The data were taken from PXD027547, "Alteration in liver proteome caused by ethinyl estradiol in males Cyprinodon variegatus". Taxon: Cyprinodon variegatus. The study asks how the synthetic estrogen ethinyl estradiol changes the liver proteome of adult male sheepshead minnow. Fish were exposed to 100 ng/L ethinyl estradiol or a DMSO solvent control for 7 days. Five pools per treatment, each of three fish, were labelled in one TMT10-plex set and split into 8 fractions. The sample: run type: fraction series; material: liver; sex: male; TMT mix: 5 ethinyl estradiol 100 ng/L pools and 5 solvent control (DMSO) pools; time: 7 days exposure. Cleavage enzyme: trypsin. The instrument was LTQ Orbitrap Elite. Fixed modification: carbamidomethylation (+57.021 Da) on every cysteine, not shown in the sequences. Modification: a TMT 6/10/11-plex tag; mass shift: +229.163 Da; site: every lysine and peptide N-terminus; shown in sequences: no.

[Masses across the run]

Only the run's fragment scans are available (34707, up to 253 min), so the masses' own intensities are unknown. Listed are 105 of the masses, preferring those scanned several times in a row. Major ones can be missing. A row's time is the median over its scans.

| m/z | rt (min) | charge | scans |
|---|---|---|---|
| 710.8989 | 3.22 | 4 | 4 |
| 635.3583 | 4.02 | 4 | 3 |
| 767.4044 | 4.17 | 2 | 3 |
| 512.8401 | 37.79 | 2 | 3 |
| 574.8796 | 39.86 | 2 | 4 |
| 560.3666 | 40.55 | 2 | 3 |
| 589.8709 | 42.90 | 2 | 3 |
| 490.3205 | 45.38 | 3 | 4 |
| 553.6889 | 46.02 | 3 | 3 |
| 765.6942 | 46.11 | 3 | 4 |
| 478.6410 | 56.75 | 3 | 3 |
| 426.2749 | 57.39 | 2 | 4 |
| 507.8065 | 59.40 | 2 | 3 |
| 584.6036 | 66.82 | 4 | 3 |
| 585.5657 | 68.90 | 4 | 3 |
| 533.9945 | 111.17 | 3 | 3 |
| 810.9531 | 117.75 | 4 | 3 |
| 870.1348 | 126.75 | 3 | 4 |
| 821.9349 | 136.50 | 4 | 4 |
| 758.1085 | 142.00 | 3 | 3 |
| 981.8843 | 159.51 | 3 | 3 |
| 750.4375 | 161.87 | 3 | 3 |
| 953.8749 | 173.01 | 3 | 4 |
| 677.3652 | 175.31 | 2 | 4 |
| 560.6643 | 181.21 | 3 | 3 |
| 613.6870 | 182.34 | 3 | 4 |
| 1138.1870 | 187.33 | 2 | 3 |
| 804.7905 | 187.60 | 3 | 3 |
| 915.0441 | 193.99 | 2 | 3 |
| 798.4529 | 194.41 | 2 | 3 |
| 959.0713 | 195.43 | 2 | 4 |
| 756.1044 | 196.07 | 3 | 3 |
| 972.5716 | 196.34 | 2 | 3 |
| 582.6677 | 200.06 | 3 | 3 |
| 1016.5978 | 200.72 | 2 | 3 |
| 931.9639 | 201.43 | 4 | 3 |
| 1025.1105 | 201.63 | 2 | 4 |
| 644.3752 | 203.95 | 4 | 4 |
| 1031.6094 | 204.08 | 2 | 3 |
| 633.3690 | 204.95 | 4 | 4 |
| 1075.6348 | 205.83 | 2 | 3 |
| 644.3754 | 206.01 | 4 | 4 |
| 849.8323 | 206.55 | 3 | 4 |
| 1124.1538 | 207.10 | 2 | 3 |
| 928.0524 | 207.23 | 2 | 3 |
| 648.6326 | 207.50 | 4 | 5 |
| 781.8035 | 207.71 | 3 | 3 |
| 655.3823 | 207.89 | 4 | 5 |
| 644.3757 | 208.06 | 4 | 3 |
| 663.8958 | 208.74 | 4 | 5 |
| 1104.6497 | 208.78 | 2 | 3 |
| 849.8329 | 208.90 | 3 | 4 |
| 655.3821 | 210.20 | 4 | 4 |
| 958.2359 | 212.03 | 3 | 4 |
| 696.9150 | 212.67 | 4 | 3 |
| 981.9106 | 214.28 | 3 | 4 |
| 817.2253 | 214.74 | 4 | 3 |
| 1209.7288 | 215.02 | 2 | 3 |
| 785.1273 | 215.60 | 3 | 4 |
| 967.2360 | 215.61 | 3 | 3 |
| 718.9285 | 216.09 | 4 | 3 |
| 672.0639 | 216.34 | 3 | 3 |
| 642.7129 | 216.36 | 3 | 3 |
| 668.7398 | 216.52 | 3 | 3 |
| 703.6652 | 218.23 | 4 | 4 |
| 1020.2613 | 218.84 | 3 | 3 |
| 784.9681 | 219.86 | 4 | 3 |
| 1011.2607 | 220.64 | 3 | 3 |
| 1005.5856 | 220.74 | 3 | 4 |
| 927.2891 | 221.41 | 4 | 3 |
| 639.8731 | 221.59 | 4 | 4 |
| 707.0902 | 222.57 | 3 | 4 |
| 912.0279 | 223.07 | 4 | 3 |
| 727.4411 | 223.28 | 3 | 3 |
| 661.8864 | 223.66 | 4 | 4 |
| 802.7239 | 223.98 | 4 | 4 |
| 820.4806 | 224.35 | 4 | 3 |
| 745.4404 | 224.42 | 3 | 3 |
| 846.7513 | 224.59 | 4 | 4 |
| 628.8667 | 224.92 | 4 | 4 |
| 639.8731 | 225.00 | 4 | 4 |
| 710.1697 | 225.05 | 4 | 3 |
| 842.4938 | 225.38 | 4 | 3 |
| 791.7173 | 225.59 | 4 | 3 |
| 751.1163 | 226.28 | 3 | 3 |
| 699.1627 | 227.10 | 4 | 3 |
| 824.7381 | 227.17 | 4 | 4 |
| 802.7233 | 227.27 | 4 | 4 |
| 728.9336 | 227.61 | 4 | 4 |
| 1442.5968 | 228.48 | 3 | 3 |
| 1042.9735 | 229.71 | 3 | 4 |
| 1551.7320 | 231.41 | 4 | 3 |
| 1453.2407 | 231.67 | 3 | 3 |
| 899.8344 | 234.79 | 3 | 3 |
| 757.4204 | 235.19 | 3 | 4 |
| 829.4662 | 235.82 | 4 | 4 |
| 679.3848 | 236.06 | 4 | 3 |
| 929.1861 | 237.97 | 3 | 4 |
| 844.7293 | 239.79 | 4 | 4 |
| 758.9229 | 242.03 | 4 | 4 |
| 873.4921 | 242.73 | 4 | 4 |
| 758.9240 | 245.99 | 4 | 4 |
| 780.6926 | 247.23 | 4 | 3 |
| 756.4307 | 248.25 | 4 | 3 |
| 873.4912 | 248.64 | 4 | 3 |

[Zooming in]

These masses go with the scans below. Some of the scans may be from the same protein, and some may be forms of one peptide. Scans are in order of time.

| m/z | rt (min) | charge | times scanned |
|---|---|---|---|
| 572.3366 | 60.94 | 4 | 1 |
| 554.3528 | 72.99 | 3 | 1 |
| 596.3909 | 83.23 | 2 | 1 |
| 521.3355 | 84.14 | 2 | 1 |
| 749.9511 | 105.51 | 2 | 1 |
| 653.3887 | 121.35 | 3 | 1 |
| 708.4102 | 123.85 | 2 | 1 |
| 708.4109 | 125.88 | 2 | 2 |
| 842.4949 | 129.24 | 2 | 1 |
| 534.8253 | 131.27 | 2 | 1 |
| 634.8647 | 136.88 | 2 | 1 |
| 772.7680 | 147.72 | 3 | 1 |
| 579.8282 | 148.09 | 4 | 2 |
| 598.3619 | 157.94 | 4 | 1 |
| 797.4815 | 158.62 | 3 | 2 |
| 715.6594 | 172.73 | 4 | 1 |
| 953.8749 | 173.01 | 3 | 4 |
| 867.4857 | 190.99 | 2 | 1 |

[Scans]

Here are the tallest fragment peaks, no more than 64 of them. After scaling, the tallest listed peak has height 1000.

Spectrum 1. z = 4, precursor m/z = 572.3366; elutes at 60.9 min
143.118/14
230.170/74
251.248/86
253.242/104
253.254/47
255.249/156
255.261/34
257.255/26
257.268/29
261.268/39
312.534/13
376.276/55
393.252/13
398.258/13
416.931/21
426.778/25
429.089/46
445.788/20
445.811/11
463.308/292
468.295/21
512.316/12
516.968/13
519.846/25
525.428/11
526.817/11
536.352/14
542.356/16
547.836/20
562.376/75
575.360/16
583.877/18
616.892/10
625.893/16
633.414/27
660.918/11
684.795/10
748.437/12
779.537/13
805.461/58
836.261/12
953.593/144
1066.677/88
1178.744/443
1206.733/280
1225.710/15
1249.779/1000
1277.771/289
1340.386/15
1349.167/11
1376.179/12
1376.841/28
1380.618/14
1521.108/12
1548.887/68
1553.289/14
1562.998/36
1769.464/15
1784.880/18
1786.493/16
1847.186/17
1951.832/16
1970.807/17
Ranking: {"GHQAMRVFRMLPAVSK": "65%"}
Source protein: Interferon regulatory factor (A0A3Q2DQJ1), if the peptide is right
Interpreted peaks:
m/z 376.276: y1
m/z 463.308: y2
m/z 562.376: y3
m/z 633.414: y4
m/z 1277.771: y9
m/z 1376.841: y10
m/z 230.170: cleaved tag

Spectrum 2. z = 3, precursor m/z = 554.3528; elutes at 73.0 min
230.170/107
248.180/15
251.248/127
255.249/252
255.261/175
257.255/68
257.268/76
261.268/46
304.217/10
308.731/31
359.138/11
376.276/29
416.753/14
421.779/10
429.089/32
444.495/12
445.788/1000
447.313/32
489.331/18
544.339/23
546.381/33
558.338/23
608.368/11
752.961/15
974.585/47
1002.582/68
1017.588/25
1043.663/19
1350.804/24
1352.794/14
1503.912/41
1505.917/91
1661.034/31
Ranking: {"GKPTCIVAK": "90%"}
Source protein: Transketolase (A0A3Q2CQS2)
Interpreted peaks:
m/z 376.276: y1
m/z 447.313: y2
m/z 546.381: y3
m/z 1017.588: y7
m/z 421.779: b4++
m/z 1002.582: b5
m/z 558.338: b6++
m/z 974.585: a5
m/z 1661.034: prec
m/z 230.170: cleaved tag

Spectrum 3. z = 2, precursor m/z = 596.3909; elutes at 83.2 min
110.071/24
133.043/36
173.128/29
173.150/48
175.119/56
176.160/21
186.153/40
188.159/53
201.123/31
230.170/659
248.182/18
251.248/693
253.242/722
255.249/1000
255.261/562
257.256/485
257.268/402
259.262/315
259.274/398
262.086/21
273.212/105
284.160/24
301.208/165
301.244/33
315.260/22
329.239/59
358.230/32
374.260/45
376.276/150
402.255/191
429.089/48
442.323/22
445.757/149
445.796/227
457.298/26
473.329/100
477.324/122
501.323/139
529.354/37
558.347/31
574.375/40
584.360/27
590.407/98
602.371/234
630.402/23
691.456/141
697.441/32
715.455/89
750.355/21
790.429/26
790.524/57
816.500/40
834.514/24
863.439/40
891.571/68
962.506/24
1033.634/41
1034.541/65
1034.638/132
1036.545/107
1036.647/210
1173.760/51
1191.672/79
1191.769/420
Ranking: {"ATVTLTK": "99%"}
Source protein: Large ribosomal subunit protein uL13 (A0A3Q2GHB8)
Interpreted peaks:
m/z 376.276: y1
m/z 477.324: y2
m/z 590.407: y3
m/z 691.456: y4
m/z 790.524: y5
m/z 891.571: y6
m/z 301.208: b1
m/z 402.255: b2
m/z 501.323: b3
m/z 602.371: b4
m/z 715.455: b5
m/z 816.500: b6
m/z 584.360: b4-H2O
m/z 697.441: b5-H2O
m/z 273.212: a1
m/z 374.260: a2
m/z 473.329: a3
m/z 574.375: a4
m/z 1191.769: prec
m/z 230.170: cleaved tag

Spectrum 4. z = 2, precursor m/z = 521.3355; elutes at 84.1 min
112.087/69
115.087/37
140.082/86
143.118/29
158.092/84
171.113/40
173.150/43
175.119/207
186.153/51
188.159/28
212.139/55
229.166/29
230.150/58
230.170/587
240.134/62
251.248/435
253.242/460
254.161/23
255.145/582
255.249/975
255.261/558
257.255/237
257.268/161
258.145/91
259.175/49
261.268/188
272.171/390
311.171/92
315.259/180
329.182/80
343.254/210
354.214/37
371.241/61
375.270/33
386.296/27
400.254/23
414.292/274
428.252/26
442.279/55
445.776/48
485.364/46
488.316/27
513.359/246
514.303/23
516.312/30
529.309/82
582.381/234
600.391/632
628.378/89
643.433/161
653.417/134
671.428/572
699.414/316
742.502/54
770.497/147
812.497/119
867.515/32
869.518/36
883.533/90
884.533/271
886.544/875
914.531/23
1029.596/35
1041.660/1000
Ranking: {"LAVSAVPR": "99%"}
Source protein: Transketolase (A0A3Q2CQS2)
Interpreted peaks:
m/z 175.119: y1
m/z 272.171: y2
m/z 371.241: y3
m/z 442.279: y4
m/z 529.309: y5
m/z 628.378: y6
m/z 699.414: y7
m/z 343.254: b1
m/z 414.292: b2
m/z 513.359: b3
m/z 600.391: b4
m/z 671.428: b5
m/z 770.497: b6
m/z 158.092: y1-NH3
m/z 254.161: y2-H2O
m/z 255.145: y2-NH3
m/z 354.214: y3-NH3
m/z 582.381: b4-H2O
m/z 653.417: b5-H2O
m/z 315.259: a1
m/z 386.296: a2
m/z 485.364: a3
m/z 643.433: a5
m/z 742.502: a6
m/z 1041.660: prec
m/z 240.134: int. AVS-H2O
m/z 258.145: int. AVS
m/z 329.182: int. AVSA
m/z 112.087: imm R-NH3
m/z 230.170: cleaved tag

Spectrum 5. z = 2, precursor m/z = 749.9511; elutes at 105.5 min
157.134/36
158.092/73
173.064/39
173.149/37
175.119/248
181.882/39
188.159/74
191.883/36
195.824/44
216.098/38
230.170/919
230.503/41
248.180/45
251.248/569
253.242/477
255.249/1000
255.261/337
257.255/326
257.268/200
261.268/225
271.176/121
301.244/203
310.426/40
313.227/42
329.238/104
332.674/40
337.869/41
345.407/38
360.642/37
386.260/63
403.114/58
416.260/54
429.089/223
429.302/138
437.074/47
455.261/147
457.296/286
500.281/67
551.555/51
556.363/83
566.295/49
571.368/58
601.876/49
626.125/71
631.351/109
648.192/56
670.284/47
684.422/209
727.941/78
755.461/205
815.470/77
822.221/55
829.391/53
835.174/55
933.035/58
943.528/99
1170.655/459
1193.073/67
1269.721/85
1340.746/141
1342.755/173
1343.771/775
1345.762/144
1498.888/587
Ranking: {"VGAVQALGGTGALR": "99%"}
Source protein: Aspartate aminotransferase (A0A3Q2CAY0)
Interpreted peaks:
m/z 175.119: y1
m/z 416.260: y4
m/z 631.351: y7
m/z 815.470: y9
m/z 943.528: y10
m/z 1170.655: y13
m/z 329.238: b1
m/z 386.260: b2
m/z 457.296: b3
m/z 556.363: b4
m/z 684.422: b5
m/z 755.461: b6
m/z 158.092: y1-NH3
m/z 271.176: y2-NH3
m/z 500.281: y5-NH3
m/z 301.244: a1
m/z 429.302: a3
m/z 1498.888: prec
m/z 216.098: int. GGT
m/z 230.170: cleaved tag

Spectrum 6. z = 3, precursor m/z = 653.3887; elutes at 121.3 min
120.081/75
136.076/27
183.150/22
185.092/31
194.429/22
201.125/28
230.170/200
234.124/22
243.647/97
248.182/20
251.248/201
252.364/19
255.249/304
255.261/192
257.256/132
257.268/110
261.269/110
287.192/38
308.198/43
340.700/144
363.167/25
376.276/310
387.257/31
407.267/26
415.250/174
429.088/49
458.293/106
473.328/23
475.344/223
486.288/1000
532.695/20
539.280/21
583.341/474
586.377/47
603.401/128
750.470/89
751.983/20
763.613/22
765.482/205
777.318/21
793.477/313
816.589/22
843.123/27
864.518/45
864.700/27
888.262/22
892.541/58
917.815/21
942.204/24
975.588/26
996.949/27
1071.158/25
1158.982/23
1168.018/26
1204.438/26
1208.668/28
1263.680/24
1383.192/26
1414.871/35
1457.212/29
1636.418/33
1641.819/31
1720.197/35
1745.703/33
Ranking: {"GQAPPLVTTNFQVK": "99%"}
Source protein: SEC24 homolog C, COPII coat complex component (A0A3Q2DGV4)
Interpreted peaks:
m/z 376.276: y1
m/z 475.344: y2
m/z 603.401: y3
m/z 750.470: y4
m/z 864.518: y5
m/z 287.192: b1
m/z 415.250: b2
m/z 486.288: b3
m/z 583.341: b4
m/z 793.477: b6
m/z 892.541: b7
m/z 586.377: y3-NH3
m/z 975.588: b8-H2O
m/z 387.257: a2
m/z 458.293: a3
m/z 765.482: a6
m/z 201.125: int. VT
m/z 308.198: int. PPL
m/z 363.167: int. TNF
m/z 407.267: int. PPLV
m/z 120.081: imm F
m/z 230.170: cleaved tag

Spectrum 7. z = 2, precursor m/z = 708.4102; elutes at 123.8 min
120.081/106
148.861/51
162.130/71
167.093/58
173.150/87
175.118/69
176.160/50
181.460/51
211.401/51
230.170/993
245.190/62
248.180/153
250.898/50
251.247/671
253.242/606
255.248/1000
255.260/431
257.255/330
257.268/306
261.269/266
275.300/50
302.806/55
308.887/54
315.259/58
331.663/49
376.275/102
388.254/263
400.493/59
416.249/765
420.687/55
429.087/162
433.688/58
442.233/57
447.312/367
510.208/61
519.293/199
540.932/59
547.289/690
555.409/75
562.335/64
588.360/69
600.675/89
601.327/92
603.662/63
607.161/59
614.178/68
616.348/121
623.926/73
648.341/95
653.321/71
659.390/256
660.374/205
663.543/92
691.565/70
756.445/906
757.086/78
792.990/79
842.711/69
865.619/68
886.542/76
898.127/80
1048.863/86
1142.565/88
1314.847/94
Ranking: {"WMIPPDAK": "99%"}
Source protein: Isocitrate dehydrogenase [NAD] subunit, mitochondrial (IDH3A, A0A3Q2C8Y4)
Interpreted peaks:
m/z 376.275: y1
m/z 447.312: y2
m/z 562.335: y3
m/z 659.390: y4
m/z 756.445: y5
m/z 416.249: b1
m/z 547.289: b2
m/z 660.374: b3
m/z 388.254: a1
m/z 519.293: a2
m/z 230.170: cleaved tag

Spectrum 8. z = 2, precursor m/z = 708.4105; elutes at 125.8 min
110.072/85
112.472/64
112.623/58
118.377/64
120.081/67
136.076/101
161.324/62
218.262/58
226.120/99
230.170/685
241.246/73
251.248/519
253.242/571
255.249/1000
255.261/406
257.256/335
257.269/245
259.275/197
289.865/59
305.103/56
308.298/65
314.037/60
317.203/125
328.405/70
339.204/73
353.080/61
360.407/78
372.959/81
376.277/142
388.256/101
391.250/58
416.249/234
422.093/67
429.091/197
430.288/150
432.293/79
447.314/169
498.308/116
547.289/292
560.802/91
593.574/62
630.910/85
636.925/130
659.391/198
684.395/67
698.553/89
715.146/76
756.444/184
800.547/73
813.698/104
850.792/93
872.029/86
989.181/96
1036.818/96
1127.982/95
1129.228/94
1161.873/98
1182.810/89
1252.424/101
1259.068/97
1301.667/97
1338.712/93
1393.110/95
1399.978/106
The same precursor as scan 7, but 2 min later. Recurring here: scan 7's b1, b2, y1, y2, y4 and y5.
Ranking: {"WMIPPDAK": "98%"}
Source protein: Isocitrate dehydrogenase [NAD] subunit, mitochondrial (IDH3A, A0A3Q2C8Y4)
Interpreted peaks:
m/z 376.277: y1
m/z 447.314: y2
m/z 659.391: y4
m/z 756.444: y5
m/z 416.249: b1
m/z 547.289: b2
m/z 430.288: y2-NH3
m/z 388.256: a1
m/z 230.170: cleaved tag

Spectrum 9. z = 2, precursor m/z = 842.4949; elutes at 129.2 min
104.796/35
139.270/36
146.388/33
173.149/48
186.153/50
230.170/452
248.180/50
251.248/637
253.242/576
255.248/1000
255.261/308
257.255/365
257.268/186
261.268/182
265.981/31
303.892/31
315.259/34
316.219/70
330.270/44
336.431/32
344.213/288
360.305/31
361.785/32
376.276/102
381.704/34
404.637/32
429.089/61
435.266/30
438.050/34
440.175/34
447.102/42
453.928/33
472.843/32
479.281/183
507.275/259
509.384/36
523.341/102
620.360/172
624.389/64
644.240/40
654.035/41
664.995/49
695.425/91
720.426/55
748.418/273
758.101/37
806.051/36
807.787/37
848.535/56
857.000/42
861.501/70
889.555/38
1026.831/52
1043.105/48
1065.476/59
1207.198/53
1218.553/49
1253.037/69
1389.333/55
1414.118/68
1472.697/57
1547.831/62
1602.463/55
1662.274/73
Ranking: {"NYLQLQATFK": "99%"}
Source protein: Annexin (A0A3Q2CQ09)
Interpreted peaks:
m/z 376.276: y1
m/z 523.341: y2
m/z 624.389: y3
m/z 695.425: y4
m/z 344.213: b1
m/z 507.275: b2
m/z 620.360: b3
m/z 748.418: b4
m/z 861.501: b5
m/z 316.219: a1
m/z 479.281: a2
m/z 720.426: a4
m/z 230.170: cleaved tag

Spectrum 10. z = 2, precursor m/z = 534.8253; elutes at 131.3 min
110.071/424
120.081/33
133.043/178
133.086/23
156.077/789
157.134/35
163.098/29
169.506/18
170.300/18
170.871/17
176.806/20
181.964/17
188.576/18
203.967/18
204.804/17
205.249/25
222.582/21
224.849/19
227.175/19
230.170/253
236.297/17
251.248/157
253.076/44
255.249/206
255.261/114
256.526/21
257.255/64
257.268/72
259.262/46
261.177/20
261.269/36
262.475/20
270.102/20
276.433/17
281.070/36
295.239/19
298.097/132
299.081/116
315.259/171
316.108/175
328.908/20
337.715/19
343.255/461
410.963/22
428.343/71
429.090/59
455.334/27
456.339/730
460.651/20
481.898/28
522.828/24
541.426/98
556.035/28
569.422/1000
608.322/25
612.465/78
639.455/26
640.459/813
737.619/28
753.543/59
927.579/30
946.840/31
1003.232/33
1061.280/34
Ranking: {"LLLAICH": "95%"}
Source protein: Annexin (A0A3Q2CQ09)
Interpreted peaks:
m/z 156.077: y1
m/z 316.108: y2
m/z 343.255: b1
m/z 456.339: b2
m/z 569.422: b3
m/z 640.459: b4
m/z 753.543: b5
m/z 298.097: y2-H2O
m/z 315.259: a1
m/z 428.343: a2
m/z 541.426: a3
m/z 612.465: a4
m/z 227.175: int. LL
m/z 110.071: imm H
m/z 133.043: imm C(cam)
m/z 230.170: cleaved tag

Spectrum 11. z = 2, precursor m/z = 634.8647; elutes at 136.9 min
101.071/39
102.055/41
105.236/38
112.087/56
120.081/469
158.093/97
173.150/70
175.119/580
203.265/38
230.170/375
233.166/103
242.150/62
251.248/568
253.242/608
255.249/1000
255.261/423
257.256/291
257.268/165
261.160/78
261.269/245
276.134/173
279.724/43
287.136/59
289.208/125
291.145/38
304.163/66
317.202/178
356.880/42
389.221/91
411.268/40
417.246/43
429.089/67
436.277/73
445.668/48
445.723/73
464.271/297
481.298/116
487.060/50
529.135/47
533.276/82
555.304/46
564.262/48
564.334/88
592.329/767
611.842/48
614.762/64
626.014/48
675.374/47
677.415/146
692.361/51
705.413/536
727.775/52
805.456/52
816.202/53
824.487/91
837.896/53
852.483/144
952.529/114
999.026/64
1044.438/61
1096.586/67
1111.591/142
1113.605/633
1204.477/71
Ranking: {"SFQLFLER": "99%"}
Source protein: Histamine N-methyltransferase (A0A3Q2DD94)
Interpreted peaks:
m/z 175.119: y1
m/z 304.163: y2
m/z 417.246: y3
m/z 805.456: y6
m/z 952.529: y7
m/z 317.202: b1
m/z 464.271: b2
m/z 592.329: b3
m/z 705.413: b4
m/z 852.483: b5
m/z 158.093: y1-NH3
m/z 287.136: y2-NH3
m/z 289.208: a1
m/z 436.277: a2
m/z 564.334: a3
m/z 677.415: a4
m/z 824.487: a5
m/z 389.221: int. FQL
m/z 101.071: imm Q
m/z 102.055: imm E
m/z 112.087: imm R-NH3
m/z 120.081: imm F
m/z 230.170: cleaved tag

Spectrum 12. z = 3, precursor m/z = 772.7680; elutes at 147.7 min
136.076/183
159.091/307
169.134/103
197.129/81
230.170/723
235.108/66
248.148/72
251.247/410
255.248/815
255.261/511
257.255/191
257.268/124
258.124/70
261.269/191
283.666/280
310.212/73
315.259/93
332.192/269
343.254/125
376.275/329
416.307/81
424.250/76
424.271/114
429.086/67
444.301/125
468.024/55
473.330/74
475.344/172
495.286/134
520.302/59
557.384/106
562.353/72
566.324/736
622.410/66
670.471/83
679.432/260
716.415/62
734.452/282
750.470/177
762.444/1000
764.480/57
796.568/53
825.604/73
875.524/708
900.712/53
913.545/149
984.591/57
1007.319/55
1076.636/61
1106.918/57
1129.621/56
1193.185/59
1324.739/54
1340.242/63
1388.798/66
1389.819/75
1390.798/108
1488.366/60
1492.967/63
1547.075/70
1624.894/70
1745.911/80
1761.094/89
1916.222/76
Ranking: {"GHAAPVLYAAWAEAGFVK": "99%"}
Source protein: Transketolase (A0A3Q2CQS2)
Interpreted peaks:
m/z 376.275: y1
m/z 475.344: y2
m/z 622.410: y3
m/z 679.432: y4
m/z 750.470: y5
m/z 424.250: b2
m/z 495.286: b3
m/z 248.148: b3++
m/z 566.324: b4
m/z 283.666: b4++
m/z 332.192: b5++
m/z 762.444: b6
m/z 875.524: b7
m/z 734.452: a6
m/z 169.134: int. PV-CO
m/z 197.129: int. PV
m/z 235.108: int. YA
m/z 258.124: int. AW
m/z 310.212: int. PVL
m/z 136.076: imm Y
m/z 159.091: imm W
m/z 230.170: cleaved tag

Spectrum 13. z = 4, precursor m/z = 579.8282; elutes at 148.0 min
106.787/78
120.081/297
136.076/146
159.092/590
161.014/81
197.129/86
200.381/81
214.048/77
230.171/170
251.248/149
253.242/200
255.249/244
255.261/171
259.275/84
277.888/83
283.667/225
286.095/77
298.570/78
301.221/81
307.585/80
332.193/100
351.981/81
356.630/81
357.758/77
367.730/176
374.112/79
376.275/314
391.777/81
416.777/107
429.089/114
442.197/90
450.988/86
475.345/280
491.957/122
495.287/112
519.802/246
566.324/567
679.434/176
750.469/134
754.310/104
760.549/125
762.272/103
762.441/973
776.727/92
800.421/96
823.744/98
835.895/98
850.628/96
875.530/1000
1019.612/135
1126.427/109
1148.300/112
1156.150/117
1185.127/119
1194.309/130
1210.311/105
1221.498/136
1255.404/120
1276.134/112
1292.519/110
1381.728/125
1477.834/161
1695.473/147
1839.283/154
The same neutral mass as scan 12, at another charge and at about the same time. Shared peaks include scan 12's b4++, b5++, b6, b7, y1, y2, y4 and y5.
Ranking: {"GHAAPVLYAAWAEAGFVK": "99%"}
Source protein: Transketolase (A0A3Q2CQS2)
Interpreted peaks:
m/z 376.275: y1
m/z 475.345: y2
m/z 679.434: y4
m/z 750.469: y5
m/z 495.287: b3
m/z 566.324: b4
m/z 283.667: b4++
m/z 332.193: b5++
m/z 762.441: b6
m/z 875.530: b7
m/z 519.802: b8++
m/z 197.129: int. PV
m/z 120.081: imm F
m/z 136.076: imm Y
m/z 159.092: imm W
m/z 230.171: cleaved tag

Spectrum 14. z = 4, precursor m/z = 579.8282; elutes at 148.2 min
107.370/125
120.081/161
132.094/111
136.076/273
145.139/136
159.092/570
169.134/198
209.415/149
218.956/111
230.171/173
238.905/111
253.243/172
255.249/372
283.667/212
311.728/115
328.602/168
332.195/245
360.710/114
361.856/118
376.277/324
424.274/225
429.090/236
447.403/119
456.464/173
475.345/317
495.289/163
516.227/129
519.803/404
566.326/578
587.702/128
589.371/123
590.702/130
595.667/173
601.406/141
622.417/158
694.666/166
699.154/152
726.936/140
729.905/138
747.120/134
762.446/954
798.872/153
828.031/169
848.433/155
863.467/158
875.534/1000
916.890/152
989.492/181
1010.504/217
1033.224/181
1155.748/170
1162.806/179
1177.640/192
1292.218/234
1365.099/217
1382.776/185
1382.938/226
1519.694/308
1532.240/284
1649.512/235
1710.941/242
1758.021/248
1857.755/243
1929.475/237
The same precursor as scan 13 and at about the same time. The peaks in common include scan 13's b4, b4++, b5++, b6, b7, b8++, y1 and y2.
Ranking: {"GHAAPVLYAAWAEAGFVK": "99%"}
Source protein: Transketolase (A0A3Q2CQS2)
Interpreted peaks:
m/z 376.277: y1
m/z 475.345: y2
m/z 622.417: y3
m/z 495.289: b3
m/z 566.326: b4
m/z 283.667: b4++
m/z 332.195: b5++
m/z 762.446: b6
m/z 875.534: b7
m/z 519.803: b8++
m/z 120.081: imm F
m/z 136.076: imm Y
m/z 159.092: imm W
m/z 230.171: cleaved tag

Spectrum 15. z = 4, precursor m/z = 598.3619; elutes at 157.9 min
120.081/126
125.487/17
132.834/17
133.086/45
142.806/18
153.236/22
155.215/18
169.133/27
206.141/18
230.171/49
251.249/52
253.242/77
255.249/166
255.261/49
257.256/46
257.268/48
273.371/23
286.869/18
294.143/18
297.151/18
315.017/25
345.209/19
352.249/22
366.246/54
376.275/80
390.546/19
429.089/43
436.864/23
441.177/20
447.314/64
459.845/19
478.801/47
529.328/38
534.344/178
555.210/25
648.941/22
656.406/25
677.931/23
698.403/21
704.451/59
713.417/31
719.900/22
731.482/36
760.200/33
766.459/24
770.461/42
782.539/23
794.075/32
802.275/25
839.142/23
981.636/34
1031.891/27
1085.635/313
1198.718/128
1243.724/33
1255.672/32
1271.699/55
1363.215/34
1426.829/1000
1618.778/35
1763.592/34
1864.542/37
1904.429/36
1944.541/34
Ranking: {"SGKPQELLDIFGISAK": "99%"}
Source protein: Transketolase (A0A3Q2CQS2)
Interpreted peaks:
m/z 376.275: y1
m/z 447.314: y2
m/z 534.344: y3
m/z 704.451: y5
m/z 731.482: b3
m/z 366.246: b3++
m/z 478.801: b5++
m/z 1085.635: b6
m/z 1198.718: b7
m/z 656.406: b8++
m/z 1426.829: b9
m/z 770.461: b10++
m/z 120.081: imm F
m/z 230.171: cleaved tag

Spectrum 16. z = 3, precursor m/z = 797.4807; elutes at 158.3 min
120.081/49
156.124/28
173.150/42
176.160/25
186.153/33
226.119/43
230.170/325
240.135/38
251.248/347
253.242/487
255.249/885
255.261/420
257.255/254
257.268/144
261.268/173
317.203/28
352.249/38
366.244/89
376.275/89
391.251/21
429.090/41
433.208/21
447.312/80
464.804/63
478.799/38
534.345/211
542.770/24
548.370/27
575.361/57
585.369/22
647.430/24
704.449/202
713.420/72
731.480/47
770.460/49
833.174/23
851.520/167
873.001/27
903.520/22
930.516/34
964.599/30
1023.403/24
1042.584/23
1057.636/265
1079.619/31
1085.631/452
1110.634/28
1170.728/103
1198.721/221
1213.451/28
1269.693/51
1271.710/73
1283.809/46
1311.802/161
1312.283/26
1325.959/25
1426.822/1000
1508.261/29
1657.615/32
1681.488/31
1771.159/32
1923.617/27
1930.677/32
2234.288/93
Same neutral mass as scan 15, in a different charge state and at about the same time. The peaks in common include scan 15's b6, b7, b9, b10++, y1, y2, y3 and y5.
Ranking: {"SGKPQELLDIFGISAK": "99%"}
Source protein: Transketolase (A0A3Q2CQS2)
Interpreted peaks:
m/z 376.275: y1
m/z 447.312: y2
m/z 534.345: y3
m/z 647.430: y4
m/z 704.449: y5
m/z 851.520: y6
m/z 964.599: y7
m/z 1079.619: y8
m/z 317.203: b1
m/z 731.480: b3
m/z 366.244: b3++
m/z 478.799: b5++
m/z 1085.631: b6
m/z 1198.721: b7
m/z 1311.802: b8
m/z 1426.822: b9
m/z 770.460: b10++
m/z 1057.636: a6
m/z 1170.728: a7
m/z 1283.809: a8
m/z 433.208: int. DIFG
m/z 120.081: imm F
m/z 230.170: cleaved tag

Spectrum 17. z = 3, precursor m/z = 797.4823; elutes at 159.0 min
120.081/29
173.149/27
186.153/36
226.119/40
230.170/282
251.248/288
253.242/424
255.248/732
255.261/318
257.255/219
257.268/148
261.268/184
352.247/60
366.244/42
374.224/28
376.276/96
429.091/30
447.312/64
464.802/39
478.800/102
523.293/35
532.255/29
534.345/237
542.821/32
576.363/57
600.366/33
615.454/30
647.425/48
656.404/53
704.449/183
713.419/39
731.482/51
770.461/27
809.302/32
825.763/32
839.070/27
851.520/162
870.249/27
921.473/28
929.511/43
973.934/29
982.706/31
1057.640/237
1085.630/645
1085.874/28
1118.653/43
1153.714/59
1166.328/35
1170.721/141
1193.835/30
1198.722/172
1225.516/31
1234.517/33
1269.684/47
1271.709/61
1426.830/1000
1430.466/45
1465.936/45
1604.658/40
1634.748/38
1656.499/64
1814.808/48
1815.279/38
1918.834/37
The same precursor as scan 16. Recurring here: that scan's b9, b10++, y1, y2, y3, y4, y5 and y6.
Ranking: {"SGKPQELLDIFGISAK": "99%"}
Source protein: Transketolase (A0A3Q2CQS2)
Interpreted peaks:
m/z 376.276: y1
m/z 447.312: y2
m/z 534.345: y3
m/z 647.425: y4
m/z 704.449: y5
m/z 851.520: y6
m/z 374.224: b2
m/z 731.482: b3
m/z 366.244: b3++
m/z 478.800: b5++
m/z 1085.630: b6
m/z 1198.722: b7
m/z 656.404: b8++
m/z 1426.830: b9
m/z 770.461: b10++
m/z 1057.640: a6
m/z 1170.721: a7
m/z 120.081: imm F
m/z 230.170: cleaved tag

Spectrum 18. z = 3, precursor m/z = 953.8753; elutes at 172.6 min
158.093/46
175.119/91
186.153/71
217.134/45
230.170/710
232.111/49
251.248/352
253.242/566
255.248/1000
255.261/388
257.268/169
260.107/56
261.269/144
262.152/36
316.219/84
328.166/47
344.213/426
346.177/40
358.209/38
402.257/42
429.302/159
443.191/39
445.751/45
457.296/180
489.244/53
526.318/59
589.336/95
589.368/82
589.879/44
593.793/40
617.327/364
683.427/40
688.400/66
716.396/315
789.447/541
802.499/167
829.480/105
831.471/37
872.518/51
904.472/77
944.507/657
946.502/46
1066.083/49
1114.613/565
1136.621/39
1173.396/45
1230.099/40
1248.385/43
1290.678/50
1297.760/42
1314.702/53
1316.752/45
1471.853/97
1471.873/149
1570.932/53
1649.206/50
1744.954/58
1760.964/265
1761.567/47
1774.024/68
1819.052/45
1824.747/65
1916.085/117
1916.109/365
Ranking: {"NICVIDPFTVKPLDAETILSR": "99%"}
Source protein: Transketolase (A0A3Q2CQS2)
Interpreted peaks:
m/z 175.119: y1
m/z 262.152: y2
m/z 589.368: y5
m/z 789.447: y7
m/z 904.472: y8
m/z 1114.613: y10
m/z 1471.873: y11
m/z 1570.932: y12
m/z 1819.052: y14
m/z 1916.109: y15
m/z 344.213: b1
m/z 457.296: b2
m/z 617.327: b3
m/z 716.396: b4
m/z 829.480: b5
m/z 944.507: b6
m/z 158.093: y1-NH3
m/z 358.209: y3-NH3
m/z 316.219: a1
m/z 429.302: a2
m/z 589.336: a3
m/z 688.400: a4
m/z 232.111: int. CV-CO
m/z 260.107: int. CV
m/z 328.166: int. PFT-H2O
m/z 346.177: int. PFT
m/z 683.427: int. KPLD
m/z 802.499: int. PFTVK
m/z 230.170: cleaved tag

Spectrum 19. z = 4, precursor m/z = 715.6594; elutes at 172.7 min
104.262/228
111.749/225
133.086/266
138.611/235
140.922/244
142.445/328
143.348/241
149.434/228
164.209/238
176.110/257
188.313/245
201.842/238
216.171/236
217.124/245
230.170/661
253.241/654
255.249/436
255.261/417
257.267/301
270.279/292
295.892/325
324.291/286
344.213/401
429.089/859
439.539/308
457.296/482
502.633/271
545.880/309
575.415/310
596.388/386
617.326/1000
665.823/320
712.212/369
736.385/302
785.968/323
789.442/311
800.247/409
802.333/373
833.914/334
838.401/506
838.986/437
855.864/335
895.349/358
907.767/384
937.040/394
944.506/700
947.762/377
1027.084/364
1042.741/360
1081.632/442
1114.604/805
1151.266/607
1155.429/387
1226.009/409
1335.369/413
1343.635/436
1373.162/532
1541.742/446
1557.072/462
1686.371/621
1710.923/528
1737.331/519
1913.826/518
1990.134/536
The same neutral mass as scan 18, in a different charge state and at about the same time. The peaks in common include that scan's b1, b2, b3, b6, y7 and y10.
Ranking: {"NICVIDPFTVKPLDAETILSR": "90%"}
Source protein: Transketolase (A0A3Q2CQS2)
Interpreted peaks:
m/z 789.442: y7
m/z 1114.604: y10
m/z 785.968: y12++
m/z 344.213: b1
m/z 457.296: b2
m/z 617.326: b3
m/z 944.506: b6
m/z 1027.084: b14-H2O++
m/z 230.170: cleaved tag

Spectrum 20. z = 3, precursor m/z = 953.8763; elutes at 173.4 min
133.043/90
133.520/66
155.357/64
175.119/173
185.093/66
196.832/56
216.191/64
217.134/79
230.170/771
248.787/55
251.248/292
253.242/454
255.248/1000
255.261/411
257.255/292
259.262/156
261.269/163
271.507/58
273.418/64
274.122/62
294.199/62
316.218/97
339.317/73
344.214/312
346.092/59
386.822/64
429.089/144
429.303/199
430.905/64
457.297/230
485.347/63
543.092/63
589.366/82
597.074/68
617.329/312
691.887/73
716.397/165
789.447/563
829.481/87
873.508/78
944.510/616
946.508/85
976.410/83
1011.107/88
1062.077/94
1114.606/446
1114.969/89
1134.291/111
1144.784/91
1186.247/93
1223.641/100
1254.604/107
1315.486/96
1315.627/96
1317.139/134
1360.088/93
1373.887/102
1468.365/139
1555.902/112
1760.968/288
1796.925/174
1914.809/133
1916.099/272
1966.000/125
The same neutral mass as scan 19, at another charge. Recurring here: that scan's b1, b2, b3, b6, y7 and y10.
Ranking: {"NICVIDPFTVKPLDAETILSR": "99%"}
Source protein: Transketolase (A0A3Q2CQS2)
Interpreted peaks:
m/z 175.119: y1
m/z 589.366: y5
m/z 789.447: y7
m/z 1114.606: y10
m/z 1916.099: y15
m/z 344.214: b1
m/z 457.297: b2
m/z 617.329: b3
m/z 716.397: b4
m/z 829.481: b5
m/z 944.510: b6
m/z 873.508: b11++
m/z 316.218: a1
m/z 429.303: a2
m/z 133.043: imm C(cam)
m/z 230.170: cleaved tag

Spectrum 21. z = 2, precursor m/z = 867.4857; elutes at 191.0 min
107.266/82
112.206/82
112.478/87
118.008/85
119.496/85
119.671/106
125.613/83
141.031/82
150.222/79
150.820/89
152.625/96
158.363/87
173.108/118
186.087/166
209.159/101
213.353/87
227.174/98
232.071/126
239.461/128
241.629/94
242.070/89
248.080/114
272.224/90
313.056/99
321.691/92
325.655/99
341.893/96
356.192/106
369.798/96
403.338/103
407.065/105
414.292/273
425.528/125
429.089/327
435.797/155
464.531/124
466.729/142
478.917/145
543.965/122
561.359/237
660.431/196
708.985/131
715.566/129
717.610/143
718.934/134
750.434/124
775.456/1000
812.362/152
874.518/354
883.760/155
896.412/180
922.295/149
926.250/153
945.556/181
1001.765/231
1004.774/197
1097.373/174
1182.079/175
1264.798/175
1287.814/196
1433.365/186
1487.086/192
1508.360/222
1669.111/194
Ranking: {"LAFVDVATGSLGQGLG": "75%"}
Source protein: Transketolase (A0A3Q2CQS2), if the peptide is right
Interpreted peaks:
m/z 414.292: b2
m/z 561.359: b3
m/z 660.431: b4
m/z 775.456: b5
m/z 874.518: b6
m/z 945.556: b7
m/z 356.192: y4-H2O

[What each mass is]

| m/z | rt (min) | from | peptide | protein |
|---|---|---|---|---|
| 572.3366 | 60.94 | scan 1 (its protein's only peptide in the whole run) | GHQAMRVFRMLPAVSK (uncertain) | Interferon regulatory factor (A0A3Q2DQJ1), if the peptide is right (rests on one peptide) |
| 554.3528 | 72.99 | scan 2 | GKPTCIVAK | Transketolase (A0A3Q2CQS2) |
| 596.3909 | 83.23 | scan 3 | ATVTLTK | Large ribosomal subunit protein uL13 (A0A3Q2GHB8) |
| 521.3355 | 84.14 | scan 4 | LAVSAVPR | Transketolase (A0A3Q2CQS2) |
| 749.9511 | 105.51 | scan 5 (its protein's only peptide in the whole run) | VGAVQALGGTGALR | Aspartate aminotransferase (A0A3Q2CAY0) (rests on one peptide) |
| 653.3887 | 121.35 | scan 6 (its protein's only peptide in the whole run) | GQAPPLVTTNFQVK | SEC24 homolog C, COPII coat complex component (A0A3Q2DGV4) (rests on one peptide) |
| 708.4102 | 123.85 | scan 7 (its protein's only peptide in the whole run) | WMIPPDAK | IDH3A (rests on one peptide) |
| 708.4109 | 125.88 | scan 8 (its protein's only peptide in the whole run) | WMIPPDAK | IDH3A (rests on one peptide) |
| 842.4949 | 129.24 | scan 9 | NYLQLQATFK | Annexin (A0A3Q2CQ09) |
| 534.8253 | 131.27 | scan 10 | LLLAICH | Annexin (A0A3Q2CQ09) |
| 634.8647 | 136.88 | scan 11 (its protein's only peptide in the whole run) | SFQLFLER | Histamine N-methyltransferase (A0A3Q2DD94) (rests on one peptide) |
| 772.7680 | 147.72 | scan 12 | GHAAPVLYAAWAEAGFVK | Transketolase (A0A3Q2CQS2) |
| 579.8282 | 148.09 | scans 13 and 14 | GHAAPVLYAAWAEAGFVK | Transketolase (A0A3Q2CQS2) |
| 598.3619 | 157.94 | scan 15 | SGKPQELLDIFGISAK | Transketolase (A0A3Q2CQS2) |
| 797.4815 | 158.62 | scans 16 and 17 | SGKPQELLDIFGISAK | Transketolase (A0A3Q2CQS2) |
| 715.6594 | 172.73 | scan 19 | NICVIDPFTVKPLDAETILSR | Transketolase (A0A3Q2CQS2) |
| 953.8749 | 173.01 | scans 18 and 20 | NICVIDPFTVKPLDAETILSR | Transketolase (A0A3Q2CQS2) |
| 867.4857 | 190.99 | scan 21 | LAFVDVATGSLGQGLG (uncertain) | Transketolase (A0A3Q2CQS2), if the peptide is right |

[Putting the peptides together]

- Scans 2, 4, 12, 13, 14, 15, 16, 17, 18, 19 and 20: 5 peptides of Transketolase (A0A3Q2CQS2). These scans cover residues 76-93, 236-244, 532-552 and 591-614 of its 626 residues. Scan 21 may belong here too.
- Scans 9 and 10: 2 peptides of Annexin (A0A3Q2CQ09). These scans cover residues 201-210 and 310-316 of its 316 residues.